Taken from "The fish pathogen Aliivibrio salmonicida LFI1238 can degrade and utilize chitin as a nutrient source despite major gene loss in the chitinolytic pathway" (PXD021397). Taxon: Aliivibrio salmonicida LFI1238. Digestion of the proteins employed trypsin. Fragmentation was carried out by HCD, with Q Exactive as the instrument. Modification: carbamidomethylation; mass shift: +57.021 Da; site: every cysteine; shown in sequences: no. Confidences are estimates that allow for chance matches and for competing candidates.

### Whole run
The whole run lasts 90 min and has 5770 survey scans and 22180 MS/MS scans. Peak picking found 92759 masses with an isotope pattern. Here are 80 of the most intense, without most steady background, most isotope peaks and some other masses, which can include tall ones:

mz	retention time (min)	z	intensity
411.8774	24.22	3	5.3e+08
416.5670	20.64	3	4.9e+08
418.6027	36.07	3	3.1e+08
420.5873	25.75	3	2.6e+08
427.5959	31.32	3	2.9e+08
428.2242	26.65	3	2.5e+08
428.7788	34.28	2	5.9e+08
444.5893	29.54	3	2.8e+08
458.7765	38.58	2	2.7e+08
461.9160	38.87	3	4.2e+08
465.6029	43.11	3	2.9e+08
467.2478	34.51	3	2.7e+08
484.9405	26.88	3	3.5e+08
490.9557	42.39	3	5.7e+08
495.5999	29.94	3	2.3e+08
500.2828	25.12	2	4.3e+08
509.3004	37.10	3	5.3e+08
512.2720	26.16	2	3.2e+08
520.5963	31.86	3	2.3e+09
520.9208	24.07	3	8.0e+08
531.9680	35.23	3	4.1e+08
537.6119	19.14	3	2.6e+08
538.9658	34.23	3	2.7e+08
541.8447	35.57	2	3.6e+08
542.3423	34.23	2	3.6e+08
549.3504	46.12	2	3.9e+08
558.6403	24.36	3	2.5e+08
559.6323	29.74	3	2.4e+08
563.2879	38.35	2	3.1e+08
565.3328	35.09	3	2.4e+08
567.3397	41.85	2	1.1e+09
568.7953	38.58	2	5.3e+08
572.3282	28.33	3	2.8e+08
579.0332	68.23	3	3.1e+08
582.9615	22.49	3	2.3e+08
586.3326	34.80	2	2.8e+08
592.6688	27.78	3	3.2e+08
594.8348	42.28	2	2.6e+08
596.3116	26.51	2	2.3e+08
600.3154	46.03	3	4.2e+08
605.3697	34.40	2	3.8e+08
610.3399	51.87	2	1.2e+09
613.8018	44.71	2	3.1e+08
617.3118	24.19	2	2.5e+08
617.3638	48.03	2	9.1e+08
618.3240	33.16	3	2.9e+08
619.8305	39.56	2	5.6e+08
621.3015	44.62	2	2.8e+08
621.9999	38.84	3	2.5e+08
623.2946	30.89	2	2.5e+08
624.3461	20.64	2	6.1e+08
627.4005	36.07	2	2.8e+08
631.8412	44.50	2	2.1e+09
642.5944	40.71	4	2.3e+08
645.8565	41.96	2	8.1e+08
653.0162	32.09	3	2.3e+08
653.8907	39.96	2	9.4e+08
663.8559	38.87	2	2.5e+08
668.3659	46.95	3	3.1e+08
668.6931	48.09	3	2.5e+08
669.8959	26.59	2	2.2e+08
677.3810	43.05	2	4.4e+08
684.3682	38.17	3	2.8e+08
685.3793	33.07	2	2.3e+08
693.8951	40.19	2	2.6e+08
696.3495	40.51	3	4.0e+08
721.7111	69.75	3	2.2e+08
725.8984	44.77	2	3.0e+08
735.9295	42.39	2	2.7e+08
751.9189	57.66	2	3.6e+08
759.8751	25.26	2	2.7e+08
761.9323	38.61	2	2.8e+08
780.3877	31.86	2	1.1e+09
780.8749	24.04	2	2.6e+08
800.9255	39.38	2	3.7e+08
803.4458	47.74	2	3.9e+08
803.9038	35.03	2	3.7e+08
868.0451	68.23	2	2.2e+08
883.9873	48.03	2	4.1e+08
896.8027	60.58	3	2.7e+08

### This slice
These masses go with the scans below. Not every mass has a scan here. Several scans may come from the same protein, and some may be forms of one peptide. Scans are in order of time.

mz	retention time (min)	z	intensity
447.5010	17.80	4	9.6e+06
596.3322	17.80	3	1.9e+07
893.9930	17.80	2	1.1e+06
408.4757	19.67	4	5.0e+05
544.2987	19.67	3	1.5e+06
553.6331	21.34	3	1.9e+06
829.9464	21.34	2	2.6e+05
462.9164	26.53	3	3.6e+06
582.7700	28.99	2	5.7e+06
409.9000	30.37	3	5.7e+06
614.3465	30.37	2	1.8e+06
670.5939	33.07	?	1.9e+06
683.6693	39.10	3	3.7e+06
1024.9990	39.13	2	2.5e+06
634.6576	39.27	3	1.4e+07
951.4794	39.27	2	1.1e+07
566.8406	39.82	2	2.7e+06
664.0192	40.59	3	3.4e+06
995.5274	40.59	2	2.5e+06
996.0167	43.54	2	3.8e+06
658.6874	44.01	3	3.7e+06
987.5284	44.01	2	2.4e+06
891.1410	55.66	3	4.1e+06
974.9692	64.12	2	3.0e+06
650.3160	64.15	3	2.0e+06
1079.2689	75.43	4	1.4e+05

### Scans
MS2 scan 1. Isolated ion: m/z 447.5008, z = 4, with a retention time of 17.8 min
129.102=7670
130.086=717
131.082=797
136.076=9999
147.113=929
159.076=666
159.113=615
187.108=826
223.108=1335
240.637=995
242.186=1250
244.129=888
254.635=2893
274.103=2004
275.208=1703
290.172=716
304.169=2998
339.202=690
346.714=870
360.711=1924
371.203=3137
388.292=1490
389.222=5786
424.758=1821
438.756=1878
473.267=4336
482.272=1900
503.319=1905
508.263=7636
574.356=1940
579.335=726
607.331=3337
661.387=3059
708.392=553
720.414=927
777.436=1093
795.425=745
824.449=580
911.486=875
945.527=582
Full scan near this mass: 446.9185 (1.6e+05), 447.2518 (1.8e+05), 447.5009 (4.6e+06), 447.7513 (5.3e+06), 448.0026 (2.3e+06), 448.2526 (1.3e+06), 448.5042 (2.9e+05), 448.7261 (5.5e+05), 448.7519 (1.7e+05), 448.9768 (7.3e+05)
Likeliest peptide: RVDHVIGVSYSADLKK (confidence 99%)
Peaks accounted for: Imm-Y 136.076; y1-H2O 129.102; b4 508.263; b7++ 389.222; b9-H2O++ 473.267; b5 607.331; b3 371.203; y6 661.387; b5++ 304.169; b4++ 254.635; SAD internal 274.103; y5 574.356; b6++ 360.711; y4 503.319; b9++ 482.272; b8++ 438.756; y2 275.208; y3 388.292; LK internal 242.186; b7 777.436; y1 147.113; b6 720.414; GVS internal 244.129; y8 911.486; VS internal 187.108; SA-CO internal 131.082; a5 579.335; y1-NH3 130.086; SA internal 159.076; VS-CO internal 159.113; b9-H2O 945.527; y7 824.449

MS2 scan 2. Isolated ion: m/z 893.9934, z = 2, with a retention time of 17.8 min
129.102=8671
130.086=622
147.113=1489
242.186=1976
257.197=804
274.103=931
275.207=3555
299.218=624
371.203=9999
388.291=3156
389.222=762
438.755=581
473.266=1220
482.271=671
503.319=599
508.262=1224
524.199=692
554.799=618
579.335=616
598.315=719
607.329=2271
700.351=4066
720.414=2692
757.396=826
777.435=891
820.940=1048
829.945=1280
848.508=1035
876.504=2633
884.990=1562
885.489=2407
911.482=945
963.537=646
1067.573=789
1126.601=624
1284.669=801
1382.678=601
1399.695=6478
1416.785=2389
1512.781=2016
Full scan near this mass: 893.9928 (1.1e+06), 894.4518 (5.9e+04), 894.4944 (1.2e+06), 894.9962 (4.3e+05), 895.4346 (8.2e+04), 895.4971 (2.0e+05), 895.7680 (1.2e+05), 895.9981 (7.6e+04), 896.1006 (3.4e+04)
The same neutral mass as scan 1, in a different charge state and at about the same time. The peaks in common include that scan's b7, b8++, b9++, y1, y2, y3, y4 and y8.
Likeliest peptide: RVDHVIGVSYSADLKK (confidence 99%)
Peaks accounted for: b3 371.203; y1-H2O 129.102; b13 1399.695; b13++ 700.351; y2 275.207; y3 388.291; b6 720.414; b8 876.504; prec-H2O++ iso1 885.489; y13 1416.785; b5 607.329; b14 1512.781; LK internal 242.186; prec-H2O++ 884.990; y1 147.113; b4 508.262; b9-H2O++ 473.266; b15++ 820.940; a8 848.508; y8 911.482; SAD internal 274.103; b7 777.435; y2-H2O 257.197; b12 1284.669; y10 1067.573; b11-H2O++ 598.315; b9++ 482.271; b9 963.537; b10 1126.601; y1-NH3 130.086; b10-H2O++ 554.799; a5 579.335; b13-NH3 1382.678; y4 503.319; b8++ 438.755

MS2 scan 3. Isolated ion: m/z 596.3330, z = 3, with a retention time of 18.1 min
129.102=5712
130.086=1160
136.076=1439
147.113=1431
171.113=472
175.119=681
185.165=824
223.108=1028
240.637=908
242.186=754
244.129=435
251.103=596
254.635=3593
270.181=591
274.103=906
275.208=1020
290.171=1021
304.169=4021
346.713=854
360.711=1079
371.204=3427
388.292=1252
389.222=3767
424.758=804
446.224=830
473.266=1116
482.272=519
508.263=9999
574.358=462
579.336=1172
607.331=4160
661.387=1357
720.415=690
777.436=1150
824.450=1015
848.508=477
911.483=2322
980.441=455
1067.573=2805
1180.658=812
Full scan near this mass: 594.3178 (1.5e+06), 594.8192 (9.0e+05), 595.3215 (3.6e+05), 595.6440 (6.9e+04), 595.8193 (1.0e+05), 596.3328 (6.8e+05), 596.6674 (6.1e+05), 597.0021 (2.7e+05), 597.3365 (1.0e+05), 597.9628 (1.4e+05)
The same neutral mass as scan 1, at another charge and at about the same time. Recurring here: scan 1's b9++, y1, y2, y3, y5, y6, y7 and y8.
Likeliest peptide: RVDHVIGVSYSADLKK (confidence 99%)
Peaks accounted for: b4 508.263; y1-H2O 129.102; b5 607.331; b5++ 304.169; b7++ 389.222; b4++ 254.635; b3 371.204; y10 1067.573; y8 911.483; Imm-Y 136.076; y1 147.113; y6 661.387; y3 388.292; a5 579.336; y1-NH3 130.086; b7 777.436; b9-H2O++ 473.266; b6++ 360.711; SY-CO internal 223.108; y2 275.208; y7 824.450; SAD internal 274.103; y11 1180.658; LK internal 242.186; b6 720.415; SY internal 251.103; VIG internal 270.181; b9++ 482.272; IG internal 171.113; y5 574.358; GVS internal 244.129

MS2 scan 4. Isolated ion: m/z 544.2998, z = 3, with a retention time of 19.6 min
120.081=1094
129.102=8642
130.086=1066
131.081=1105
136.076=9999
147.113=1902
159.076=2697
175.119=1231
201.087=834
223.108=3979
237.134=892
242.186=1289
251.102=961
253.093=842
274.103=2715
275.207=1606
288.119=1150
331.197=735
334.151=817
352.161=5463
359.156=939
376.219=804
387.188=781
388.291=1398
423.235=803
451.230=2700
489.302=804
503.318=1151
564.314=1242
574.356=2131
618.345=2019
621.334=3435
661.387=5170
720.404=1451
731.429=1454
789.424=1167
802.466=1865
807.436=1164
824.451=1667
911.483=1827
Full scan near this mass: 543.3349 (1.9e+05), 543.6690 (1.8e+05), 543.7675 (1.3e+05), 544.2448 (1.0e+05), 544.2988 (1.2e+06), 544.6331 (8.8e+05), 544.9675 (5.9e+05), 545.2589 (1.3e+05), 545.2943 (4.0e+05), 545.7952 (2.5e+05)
Compared with scan 2, this peptide measures about 156.09 Da lighter. Recurring here: that scan's y1, y2, y3, y4 and y8. Shifted by that mass: that scan's b4 to 352.161 (b3 here), b5 to 451.230 (b4 here), b6 to 564.314 (b5 here), b7 to 621.334 (b6 here), b8 to 720.404 (b7 here).
Likeliest peptide: VDHVIGVSYSADLKK (confidence 99%)
Peaks accounted for: Imm-Y 136.076; y1-H2O 129.102; b3 352.161; y6 661.387; SY-CO internal 223.108; b6 621.334; SAD internal 274.103; b4 451.230; y5 574.356; y1 147.113; y8 911.483; y7 824.451; y2 275.207; b7 720.404; y3 388.291; LK internal 242.186; b5 564.314; b8-H2O 789.424; b8 807.436; y4 503.318; y1-NH3 130.086; SY internal 251.102; HV internal 237.134; DH internal 253.093; b3-H2O 334.151; a4 423.235; SADL internal 387.188; y6++ 331.197
Further peaks fit a co-eluting peptide: TGEAIEISAAK (2+), giving b2 159.076; b3 288.119; b4 359.156; y4 376.219; y5 489.302; y6 618.345; y7 731.429; y8 802.466

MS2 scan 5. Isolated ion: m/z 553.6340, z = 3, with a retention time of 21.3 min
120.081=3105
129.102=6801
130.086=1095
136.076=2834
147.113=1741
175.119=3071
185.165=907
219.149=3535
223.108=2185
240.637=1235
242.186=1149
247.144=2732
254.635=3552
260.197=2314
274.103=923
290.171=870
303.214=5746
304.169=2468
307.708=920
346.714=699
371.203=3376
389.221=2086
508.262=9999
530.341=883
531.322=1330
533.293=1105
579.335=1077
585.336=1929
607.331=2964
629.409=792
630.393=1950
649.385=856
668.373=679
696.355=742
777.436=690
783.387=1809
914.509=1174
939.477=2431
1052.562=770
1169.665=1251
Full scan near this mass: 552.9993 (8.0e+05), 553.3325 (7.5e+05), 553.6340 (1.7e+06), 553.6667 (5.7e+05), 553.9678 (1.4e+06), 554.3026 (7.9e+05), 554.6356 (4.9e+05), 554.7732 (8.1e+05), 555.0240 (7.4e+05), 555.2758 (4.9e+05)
Against scan 2, the neutral mass is about 128.09 Da lighter. Recurring here: scan 2's b3, b4, b5, b7 and y1. Shifted by that mass: that scan's y3 to 260.197 (y2 here), y8 to 783.387 (y7 here), y10 to 939.477 (y9 here).
Likeliest peptide: RVDHVIGVSYSADLK (confidence 99%)
Peaks accounted for: b4 508.262; y1-H2O 129.102; b4++ 254.635; b3 371.203; b2-NH3++ 120.081; b5 607.331; Imm-Y 136.076; b5++ 304.169; y9 939.477; y2 260.197; b7++ 389.221; y7 783.387; y1 147.113; y2-H2O 242.186; y5 533.293; y1-NH3 130.086; a5 579.335; SAD internal 274.103; y10 1052.562; y6 696.355; b7 777.436

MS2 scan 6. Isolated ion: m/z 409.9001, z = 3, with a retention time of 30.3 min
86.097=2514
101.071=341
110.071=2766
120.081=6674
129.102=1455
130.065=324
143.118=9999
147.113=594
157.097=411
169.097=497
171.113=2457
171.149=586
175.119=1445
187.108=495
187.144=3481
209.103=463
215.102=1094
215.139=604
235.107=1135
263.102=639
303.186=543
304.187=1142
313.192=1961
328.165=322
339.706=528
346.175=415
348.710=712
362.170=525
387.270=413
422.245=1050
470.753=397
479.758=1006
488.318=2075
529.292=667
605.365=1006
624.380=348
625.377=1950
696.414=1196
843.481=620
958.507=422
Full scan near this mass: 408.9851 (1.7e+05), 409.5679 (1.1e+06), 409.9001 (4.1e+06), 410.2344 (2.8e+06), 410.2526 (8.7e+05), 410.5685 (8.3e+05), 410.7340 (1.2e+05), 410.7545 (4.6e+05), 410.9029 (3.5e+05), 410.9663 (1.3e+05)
Likeliest peptide: AVVDFAHTLVR (confidence 99%)
Peaks accounted for: a2 143.118; Imm-F 120.081; TL-CO internal 187.144; Imm-H 110.071; Imm-L/I 86.097; b2 171.113; y4 488.318; y5++ 313.192; y5 625.377; y1 175.119; y6 696.414; y5-H2O++ 304.187; DF-CO internal 235.107; VD internal 215.102; y7++ 422.245; y8++ 479.758; y6++ 348.710; y9++ 529.292; DF internal 263.102; y7 843.481; TL internal 215.139; y6-H2O++ 339.706; VDF internal 362.170; VD-CO internal 187.108; AH internal 209.103; y8 958.507; y3 387.270; y8-H2O++ 470.753

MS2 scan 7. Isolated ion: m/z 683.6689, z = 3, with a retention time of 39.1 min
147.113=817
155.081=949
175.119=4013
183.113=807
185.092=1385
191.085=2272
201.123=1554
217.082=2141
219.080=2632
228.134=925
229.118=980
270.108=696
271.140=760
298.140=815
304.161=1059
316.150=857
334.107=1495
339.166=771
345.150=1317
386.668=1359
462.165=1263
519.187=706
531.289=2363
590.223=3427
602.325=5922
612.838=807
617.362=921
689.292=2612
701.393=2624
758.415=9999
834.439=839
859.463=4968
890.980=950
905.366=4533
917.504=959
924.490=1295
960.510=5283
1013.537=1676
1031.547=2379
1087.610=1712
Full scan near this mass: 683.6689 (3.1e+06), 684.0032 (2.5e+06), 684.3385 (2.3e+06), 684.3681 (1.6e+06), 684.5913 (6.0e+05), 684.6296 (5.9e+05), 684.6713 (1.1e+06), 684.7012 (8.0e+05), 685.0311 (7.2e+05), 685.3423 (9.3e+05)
Likeliest peptide: M[Oxidation]ADQGAVTDLATTGVANLER (confidence 99%)
Peaks accounted for: y7 758.415; y5 602.325; y9 960.510; y8 859.463; b9 905.366; y1 175.119; b6 590.223; b2 219.080; y6 701.393; b7 689.292; y10 1031.547; y4 531.289; a2 191.085; TD internal 217.082; y10-H2O 1013.537; VT internal 201.123; b3 334.107; b4 462.165; y2 304.161; DL internal 229.118; b2-CH4SO 155.081; NL internal 228.134; VTD internal 316.150; VTD-H2O internal 298.140; VT-H2O internal 183.113; b5 519.187; b3-CH4SO 270.108

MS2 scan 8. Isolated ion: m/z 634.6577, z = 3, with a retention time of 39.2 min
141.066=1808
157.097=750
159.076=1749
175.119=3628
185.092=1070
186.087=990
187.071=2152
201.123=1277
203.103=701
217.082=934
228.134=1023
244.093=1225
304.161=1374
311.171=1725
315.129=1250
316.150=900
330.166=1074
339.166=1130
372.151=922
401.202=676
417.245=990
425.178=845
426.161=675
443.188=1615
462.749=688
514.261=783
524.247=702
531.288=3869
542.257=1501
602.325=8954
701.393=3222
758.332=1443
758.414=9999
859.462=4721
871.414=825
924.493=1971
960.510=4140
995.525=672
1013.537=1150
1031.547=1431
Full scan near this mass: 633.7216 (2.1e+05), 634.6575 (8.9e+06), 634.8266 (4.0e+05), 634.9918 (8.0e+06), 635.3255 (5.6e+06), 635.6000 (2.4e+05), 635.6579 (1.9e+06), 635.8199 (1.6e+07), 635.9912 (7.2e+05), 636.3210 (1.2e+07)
Against scan 7, the neutral mass is about 147.03 Da lighter. Recurring here: scan 7's y2, y4, y5, y6, y7, y8, y9 and y10. Moved by the same mass: scan 7's b3 to 187.071 (b2 here), b4 to 315.129 (b3 here), b5 to 372.151 (b4 here), b6 to 443.188 (b5 here), b7 to 542.257 (b6 here).
Likeliest peptide: ADQGAVTDLATTGVANLER (confidence 99%)
Peaks accounted for: y7 758.414; y5 602.325; y8 859.462; y9 960.510; y4 531.288; y1 175.119; y6 701.393; b2 187.071; a2 159.076; b5 443.188; b6 542.257; b8 758.332; y10 1031.547; y2 304.161; VT internal 201.123; b3 315.129; DQ internal 244.093; y10-H2O 1013.537; TDL internal 330.166; TT-H2O internal 185.092; NL internal 228.134; QG internal 186.087; y3 417.245; TD internal 217.082; b4 372.151; VTD internal 316.150; b5-H2O 425.178; b9 871.414; y4-NH3 514.261; GV internal 157.097; b6-H2O 524.247; TT internal 203.103; TDLA internal 401.202; b5-NH3 426.161

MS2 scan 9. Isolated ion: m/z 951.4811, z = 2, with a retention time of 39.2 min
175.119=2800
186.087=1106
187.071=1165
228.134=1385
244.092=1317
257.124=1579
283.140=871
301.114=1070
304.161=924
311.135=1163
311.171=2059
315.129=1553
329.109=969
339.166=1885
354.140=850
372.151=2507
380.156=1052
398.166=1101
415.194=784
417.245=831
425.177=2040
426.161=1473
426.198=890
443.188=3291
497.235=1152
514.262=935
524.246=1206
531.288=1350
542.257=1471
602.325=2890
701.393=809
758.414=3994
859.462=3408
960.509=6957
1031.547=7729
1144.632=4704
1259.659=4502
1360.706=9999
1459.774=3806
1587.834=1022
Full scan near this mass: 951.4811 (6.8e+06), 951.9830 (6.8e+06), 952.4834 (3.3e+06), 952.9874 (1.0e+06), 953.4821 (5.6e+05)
Same neutral mass as scan 8, at another charge and at about the same time. The peaks in common include that scan's y3, y4, y5, y6, y7, y8, y9 and y10.
Likeliest peptide: ADQGAVTDLATTGVANLER (confidence 99%)
Peaks accounted for: y13 1360.706; y10 1031.547; y9 960.509; y11 1144.632; y12 1259.659; y7 758.414; y14 1459.774; y8 859.462; b5 443.188; y5 602.325; y1 175.119; b4 372.151; b5-H2O 425.177; QGA internal 257.124; b3 315.129; b5-NH3 426.161; b6 542.257; NL internal 228.134; y4 531.288; DQ internal 244.092; b6-H2O 524.246; b2 187.071; QG internal 186.087; DQG internal 301.114; y16 1587.834; y4-NH3 514.262; y2 304.161; b4-H2O 354.140; y3 417.245; y6 701.393; a5 415.194

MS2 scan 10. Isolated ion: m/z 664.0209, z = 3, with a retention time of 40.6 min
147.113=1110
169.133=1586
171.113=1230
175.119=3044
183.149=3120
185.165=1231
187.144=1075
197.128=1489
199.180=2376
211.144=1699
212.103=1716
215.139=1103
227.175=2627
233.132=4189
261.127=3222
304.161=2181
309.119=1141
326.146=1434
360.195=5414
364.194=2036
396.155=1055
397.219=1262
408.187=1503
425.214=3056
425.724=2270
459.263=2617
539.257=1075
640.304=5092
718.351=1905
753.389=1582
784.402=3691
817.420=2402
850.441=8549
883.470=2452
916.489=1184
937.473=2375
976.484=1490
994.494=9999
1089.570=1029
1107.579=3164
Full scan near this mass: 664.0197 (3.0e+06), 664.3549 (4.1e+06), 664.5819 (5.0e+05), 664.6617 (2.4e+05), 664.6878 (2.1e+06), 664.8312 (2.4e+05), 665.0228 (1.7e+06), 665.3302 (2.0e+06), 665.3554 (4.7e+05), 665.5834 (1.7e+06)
Likeliest peptide: M[Oxidation]IVVPNGGVIGSPITNYSR (confidence 99%)
Peaks accounted for: y9 994.494; y7 850.441; b3 360.195; y5 640.304; a2 233.132; b8 784.402; b2 261.127; y10 1107.579; PI-CO internal 183.149; y3 425.214; y1 175.119; b4 459.263; b9 883.470; y8 937.473; y7++ 425.724; PN internal 212.103; PI internal 211.144; y6 753.389; y3-NH3 408.187; y9-H2O 976.484; b2-CH4SO 197.128; PNGG internal 326.146; IG internal 171.113; IT internal 215.139; IT-CO internal 187.144; y4 539.257; y10-H2O 1089.570

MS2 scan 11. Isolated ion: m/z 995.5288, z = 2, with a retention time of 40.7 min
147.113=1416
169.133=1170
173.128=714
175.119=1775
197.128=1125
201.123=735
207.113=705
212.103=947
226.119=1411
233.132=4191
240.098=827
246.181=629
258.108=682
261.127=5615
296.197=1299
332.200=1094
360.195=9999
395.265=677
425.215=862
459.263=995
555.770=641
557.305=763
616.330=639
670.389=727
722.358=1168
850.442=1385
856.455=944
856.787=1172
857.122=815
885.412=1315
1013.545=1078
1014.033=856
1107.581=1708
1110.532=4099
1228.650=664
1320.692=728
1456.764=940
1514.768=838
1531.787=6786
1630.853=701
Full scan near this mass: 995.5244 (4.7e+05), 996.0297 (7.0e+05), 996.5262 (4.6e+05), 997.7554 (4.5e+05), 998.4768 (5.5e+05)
Same neutral mass as scan 10, at another charge and at about the same time. Recurring here: that scan's b2, b3, b4, y1, y3, y7 and y10.
Likeliest peptide: M[Oxidation]IVVPNGGVIGSPITNYSR (confidence 90%)
Peaks accounted for: b3 360.195; y15 1531.787; b2 261.127; a2 233.132; y1 175.119; y10 1107.581; y7 850.442; b3-CH4SO 296.197; b2-CH4SO 197.128; a3 332.200; b4 459.263; PN internal 212.103; y17-H2O++ 856.455; y3 425.215; y15-NH3 1514.768; y13 1320.692; y16 1630.853; b4-CH4SO 395.265

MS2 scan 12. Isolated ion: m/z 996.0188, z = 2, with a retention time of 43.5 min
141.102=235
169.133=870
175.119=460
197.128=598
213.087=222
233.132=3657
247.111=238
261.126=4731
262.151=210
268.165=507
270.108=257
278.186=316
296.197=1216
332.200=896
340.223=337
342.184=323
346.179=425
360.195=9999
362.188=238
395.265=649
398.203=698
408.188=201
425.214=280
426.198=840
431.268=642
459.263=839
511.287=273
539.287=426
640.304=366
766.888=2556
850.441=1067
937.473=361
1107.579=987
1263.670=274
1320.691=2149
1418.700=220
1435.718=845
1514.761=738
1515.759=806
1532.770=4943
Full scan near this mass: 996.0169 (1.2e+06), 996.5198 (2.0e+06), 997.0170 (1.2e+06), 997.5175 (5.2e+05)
Compared with scan 11, this peptide measures about 0.98 Da heavier. Recurring here: that scan's b2, b3, b4, y1, y3, y7, y10 and y13. Moved by the same mass: that scan's y15 to 1532.770.
Likeliest peptide: M[Oxidation]IVVPN[Deamidated]GGVIGSPITNYSR (confidence 99%)
Peaks accounted for: b3 360.195; y15 1532.770; b2 261.126; a2 233.132; y15++ 766.888; y13 1320.691; b3-CH4SO 296.197; y7 850.441; y10 1107.579; a3 332.200; y14 1435.718; PN[Deamidated]GGV internal 426.198; b4 459.263; y15-H2O iso1 1515.759; y15-H2O 1514.761; b4-CH4SO 395.265; a4 431.268; b2-CH4SO 197.128; y1 175.119; y5 640.304; y8 937.473; b3-H2O 342.184; y3 425.214; y12 1263.670; PN[Deamidated]G internal 270.108; PN[Deamidated] internal 213.087; y14-NH3 1418.700; y2 262.151; y3-NH3 408.188

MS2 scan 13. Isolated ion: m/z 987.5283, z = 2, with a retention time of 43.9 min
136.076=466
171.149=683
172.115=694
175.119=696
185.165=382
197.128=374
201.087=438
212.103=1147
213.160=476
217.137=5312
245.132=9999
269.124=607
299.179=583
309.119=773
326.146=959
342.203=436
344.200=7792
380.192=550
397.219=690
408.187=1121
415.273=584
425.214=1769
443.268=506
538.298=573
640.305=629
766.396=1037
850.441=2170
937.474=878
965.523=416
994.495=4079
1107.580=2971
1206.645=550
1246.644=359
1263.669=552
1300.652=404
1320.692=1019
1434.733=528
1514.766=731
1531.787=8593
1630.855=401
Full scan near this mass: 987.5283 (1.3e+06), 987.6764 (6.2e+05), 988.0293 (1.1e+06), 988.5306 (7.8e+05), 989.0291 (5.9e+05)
Against scan 10, this peptide measures about 16.00 Da lighter. The peaks in common include scan 10's y1, y3, y5, y7, y8, y9 and y10. Shifted by that mass: that scan's b2 to 245.132, b3 to 344.200, b4 to 443.268.
Likeliest peptide: MIVVPNGGVIGSPITNYSR (confidence 99%)
Peaks accounted for: b2 245.132; y15 1531.787; b3 344.200; a2 217.137; y9 994.495; y10 1107.580; y7 850.441; y3 425.214; PN internal 212.103; y3-NH3 408.187; y15++ 766.396; y13 1320.692; PNGG internal 326.146; y8 937.474; y15-NH3 1514.766; y1 175.119; y5 640.305; PNG internal 269.124; a4 415.273; PNGGVI internal 538.298; y12 1263.669; y11 1206.645; y14 1434.733; b4 443.268; IV internal 213.160; Imm-Y 136.076; y16 1630.855; IV-CO internal 185.165; VP internal 197.128; y12-NH3 1246.644

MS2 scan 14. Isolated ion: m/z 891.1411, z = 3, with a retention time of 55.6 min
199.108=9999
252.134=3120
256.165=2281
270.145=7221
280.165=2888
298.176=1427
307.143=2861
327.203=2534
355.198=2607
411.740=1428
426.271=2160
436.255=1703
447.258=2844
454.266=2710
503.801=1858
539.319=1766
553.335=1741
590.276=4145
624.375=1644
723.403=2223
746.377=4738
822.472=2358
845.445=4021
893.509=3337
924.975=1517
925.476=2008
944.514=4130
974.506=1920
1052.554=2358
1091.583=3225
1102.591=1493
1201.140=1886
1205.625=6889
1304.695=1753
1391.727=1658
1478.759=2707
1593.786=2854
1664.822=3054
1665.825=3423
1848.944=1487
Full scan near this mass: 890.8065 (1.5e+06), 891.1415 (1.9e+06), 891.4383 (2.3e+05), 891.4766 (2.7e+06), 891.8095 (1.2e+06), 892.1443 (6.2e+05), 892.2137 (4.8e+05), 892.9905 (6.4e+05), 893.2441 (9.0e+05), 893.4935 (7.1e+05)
Likeliest peptide: TPAPTVGVVALADSSVNFVVRPWCK isolated at M+1 (confidence 99%)
Peaks accounted for: b2 199.108; b3 270.145; y9 1205.625; y5 746.377; y4 590.276; y7 944.514; y6 845.445; y14 iso1 1665.825; b10 893.509; y8 1091.583; b3-H2O 252.134; y14 1664.822; PTV-H2O internal 280.165; y2 307.143; y13 1593.786; PTVGV internal 454.266; y12 1478.759; PTVG internal 355.198; GVVA internal 327.203; b9 822.472; y19++ 1052.554; VGV internal 256.165; b8 723.403; y16++ iso1 925.476; y17++ 974.506; y22++ 1201.140; y10 1304.695; PTVGVV internal 553.335; y11 1391.727; y16++ 924.975; y16 1848.944; PTV internal 298.176

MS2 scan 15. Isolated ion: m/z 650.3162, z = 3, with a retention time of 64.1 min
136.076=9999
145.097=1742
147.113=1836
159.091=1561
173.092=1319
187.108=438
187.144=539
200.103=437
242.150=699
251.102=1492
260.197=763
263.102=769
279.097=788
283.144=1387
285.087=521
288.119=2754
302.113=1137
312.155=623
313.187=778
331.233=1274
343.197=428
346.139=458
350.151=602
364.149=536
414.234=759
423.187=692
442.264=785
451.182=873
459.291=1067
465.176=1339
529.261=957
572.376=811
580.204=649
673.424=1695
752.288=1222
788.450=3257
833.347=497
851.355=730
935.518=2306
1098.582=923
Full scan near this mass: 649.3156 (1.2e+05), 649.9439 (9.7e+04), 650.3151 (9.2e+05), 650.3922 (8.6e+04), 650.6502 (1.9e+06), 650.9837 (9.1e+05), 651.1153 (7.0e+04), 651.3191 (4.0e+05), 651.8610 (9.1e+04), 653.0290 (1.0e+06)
Likeliest peptide: TADYWDVYFDTLQAIK (confidence 99%)
Peaks accounted for: Imm-Y 136.076; y7 788.450; b3 288.119; y8 935.518; y1 147.113; a2 145.097; y6 673.424; Imm-W 159.091; DY-CO internal 251.102; DYW internal 465.176; b2 173.092; y3 331.233; b6 752.288; WD internal 302.113; y4 459.291; y9 1098.582; b4 451.182; y5 572.376; DY internal 279.097; y4-NH3 442.264; LQA internal 313.187; FD internal 263.102; y2 260.197; TLQA internal 414.234; b7 851.355; LQ internal 242.150; a4 423.187; DYWD internal 580.204; YW internal 350.151; FDT internal 364.149; b7-H2O 833.347; FDT-H2O internal 346.139; QA internal 200.103; TLQ internal 343.197

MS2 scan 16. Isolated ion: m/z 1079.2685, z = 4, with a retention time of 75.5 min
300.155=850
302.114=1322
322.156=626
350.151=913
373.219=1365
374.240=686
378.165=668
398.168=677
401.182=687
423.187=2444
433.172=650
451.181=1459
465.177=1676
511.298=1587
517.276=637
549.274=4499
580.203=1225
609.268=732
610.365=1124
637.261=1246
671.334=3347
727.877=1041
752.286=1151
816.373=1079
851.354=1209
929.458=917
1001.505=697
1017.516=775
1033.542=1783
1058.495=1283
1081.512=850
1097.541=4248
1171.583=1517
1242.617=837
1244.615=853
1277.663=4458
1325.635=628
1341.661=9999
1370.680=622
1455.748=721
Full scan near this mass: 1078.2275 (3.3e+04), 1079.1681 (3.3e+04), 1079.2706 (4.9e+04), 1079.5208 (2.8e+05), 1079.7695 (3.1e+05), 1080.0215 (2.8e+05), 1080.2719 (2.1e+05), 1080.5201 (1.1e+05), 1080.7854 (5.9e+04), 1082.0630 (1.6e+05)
Against scan 15, the neutral mass is about 2365.12 Da heavier. The peaks in common include that scan's b4, b6 and b7.
Likeliest peptide: TADYWDVYFDTLQAIKEGLDSEGIEIPFPQM[Oxidation]DVHLNK (confidence 90%)
Peaks accounted for: y11 1341.661; y9++ 549.274; y11-CH4SO 1277.663; y9 1097.541; y11++ 671.334; a4 423.187; y9-CH4SO 1033.542; DYW internal 465.177; y4 511.298; b4 451.181; WD internal 302.114; b5 637.261; DYWD internal 580.203; b7 851.354; b6 752.286; y5 610.365; y12++ 727.877; YW internal 350.151; y10 1244.615; EGL internal 300.155; a5 609.268; WDV internal 401.182; y3 374.240; DVY internal 378.165; b4-H2O 433.172; y9-CH4SO++ 517.276; YW-CO internal 322.156

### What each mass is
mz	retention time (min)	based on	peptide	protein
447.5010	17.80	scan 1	RVDHVIGVSYSADLKK	mscS
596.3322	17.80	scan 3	RVDHVIGVSYSADLKK	mscS
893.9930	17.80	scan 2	RVDHVIGVSYSADLKK	mscS
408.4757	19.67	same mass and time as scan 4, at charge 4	VDHVIGVSYSADLKK	mscS
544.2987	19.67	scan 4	VDHVIGVSYSADLKK	mscS
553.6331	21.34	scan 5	RVDHVIGVSYSADLK	mscS
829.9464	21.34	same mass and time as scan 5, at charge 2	RVDHVIGVSYSADLK	mscS
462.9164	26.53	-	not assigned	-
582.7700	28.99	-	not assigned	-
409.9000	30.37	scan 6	AVVDFAHTLVR	mscS
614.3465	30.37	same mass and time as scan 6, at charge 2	AVVDFAHTLVR	mscS
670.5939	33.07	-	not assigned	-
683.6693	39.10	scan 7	M[Oxidation]ADQGAVTDLATTGVANLER	mscS
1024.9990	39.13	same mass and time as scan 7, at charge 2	M[Oxidation]ADQGAVTDLATTGVANLER	mscS
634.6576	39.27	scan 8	ADQGAVTDLATTGVANLER	mscS
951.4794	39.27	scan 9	ADQGAVTDLATTGVANLER	mscS
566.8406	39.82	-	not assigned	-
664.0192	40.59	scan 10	M[Oxidation]IVVPNGGVIGSPITNYSR	mscS
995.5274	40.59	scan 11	M[Oxidation]IVVPNGGVIGSPITNYSR	mscS
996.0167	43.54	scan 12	M[Oxidation]IVVPN[Deamidated]GGVIGSPITNYSR	mscS
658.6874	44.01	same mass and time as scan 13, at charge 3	MIVVPNGGVIGSPITNYSR	mscS
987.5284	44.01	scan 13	MIVVPNGGVIGSPITNYSR	mscS
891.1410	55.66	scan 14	TPAPTVGVVALADSSVNFVVRPWCK isolated at M+1	mscS
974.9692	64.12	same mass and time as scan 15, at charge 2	TADYWDVYFDTLQAIK	mscS
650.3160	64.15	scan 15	TADYWDVYFDTLQAIK	mscS
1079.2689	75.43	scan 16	TADYWDVYFDTLQAIKEGLDSEGIEIPFPQM[Oxidation]DVHLNK	mscS

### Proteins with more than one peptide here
- Scans 1, 2, 3, 4, 5, 6, 7, 8, 9, 10, 11, 12, 13, 14, 15 and 16: 10 peptides of Small-conductance mechanosensitive channel (mscS, B6EKX8). These scans cover residues 1-20, 69-79, 167-185, 190-205 and 223-284 of its 286 residues.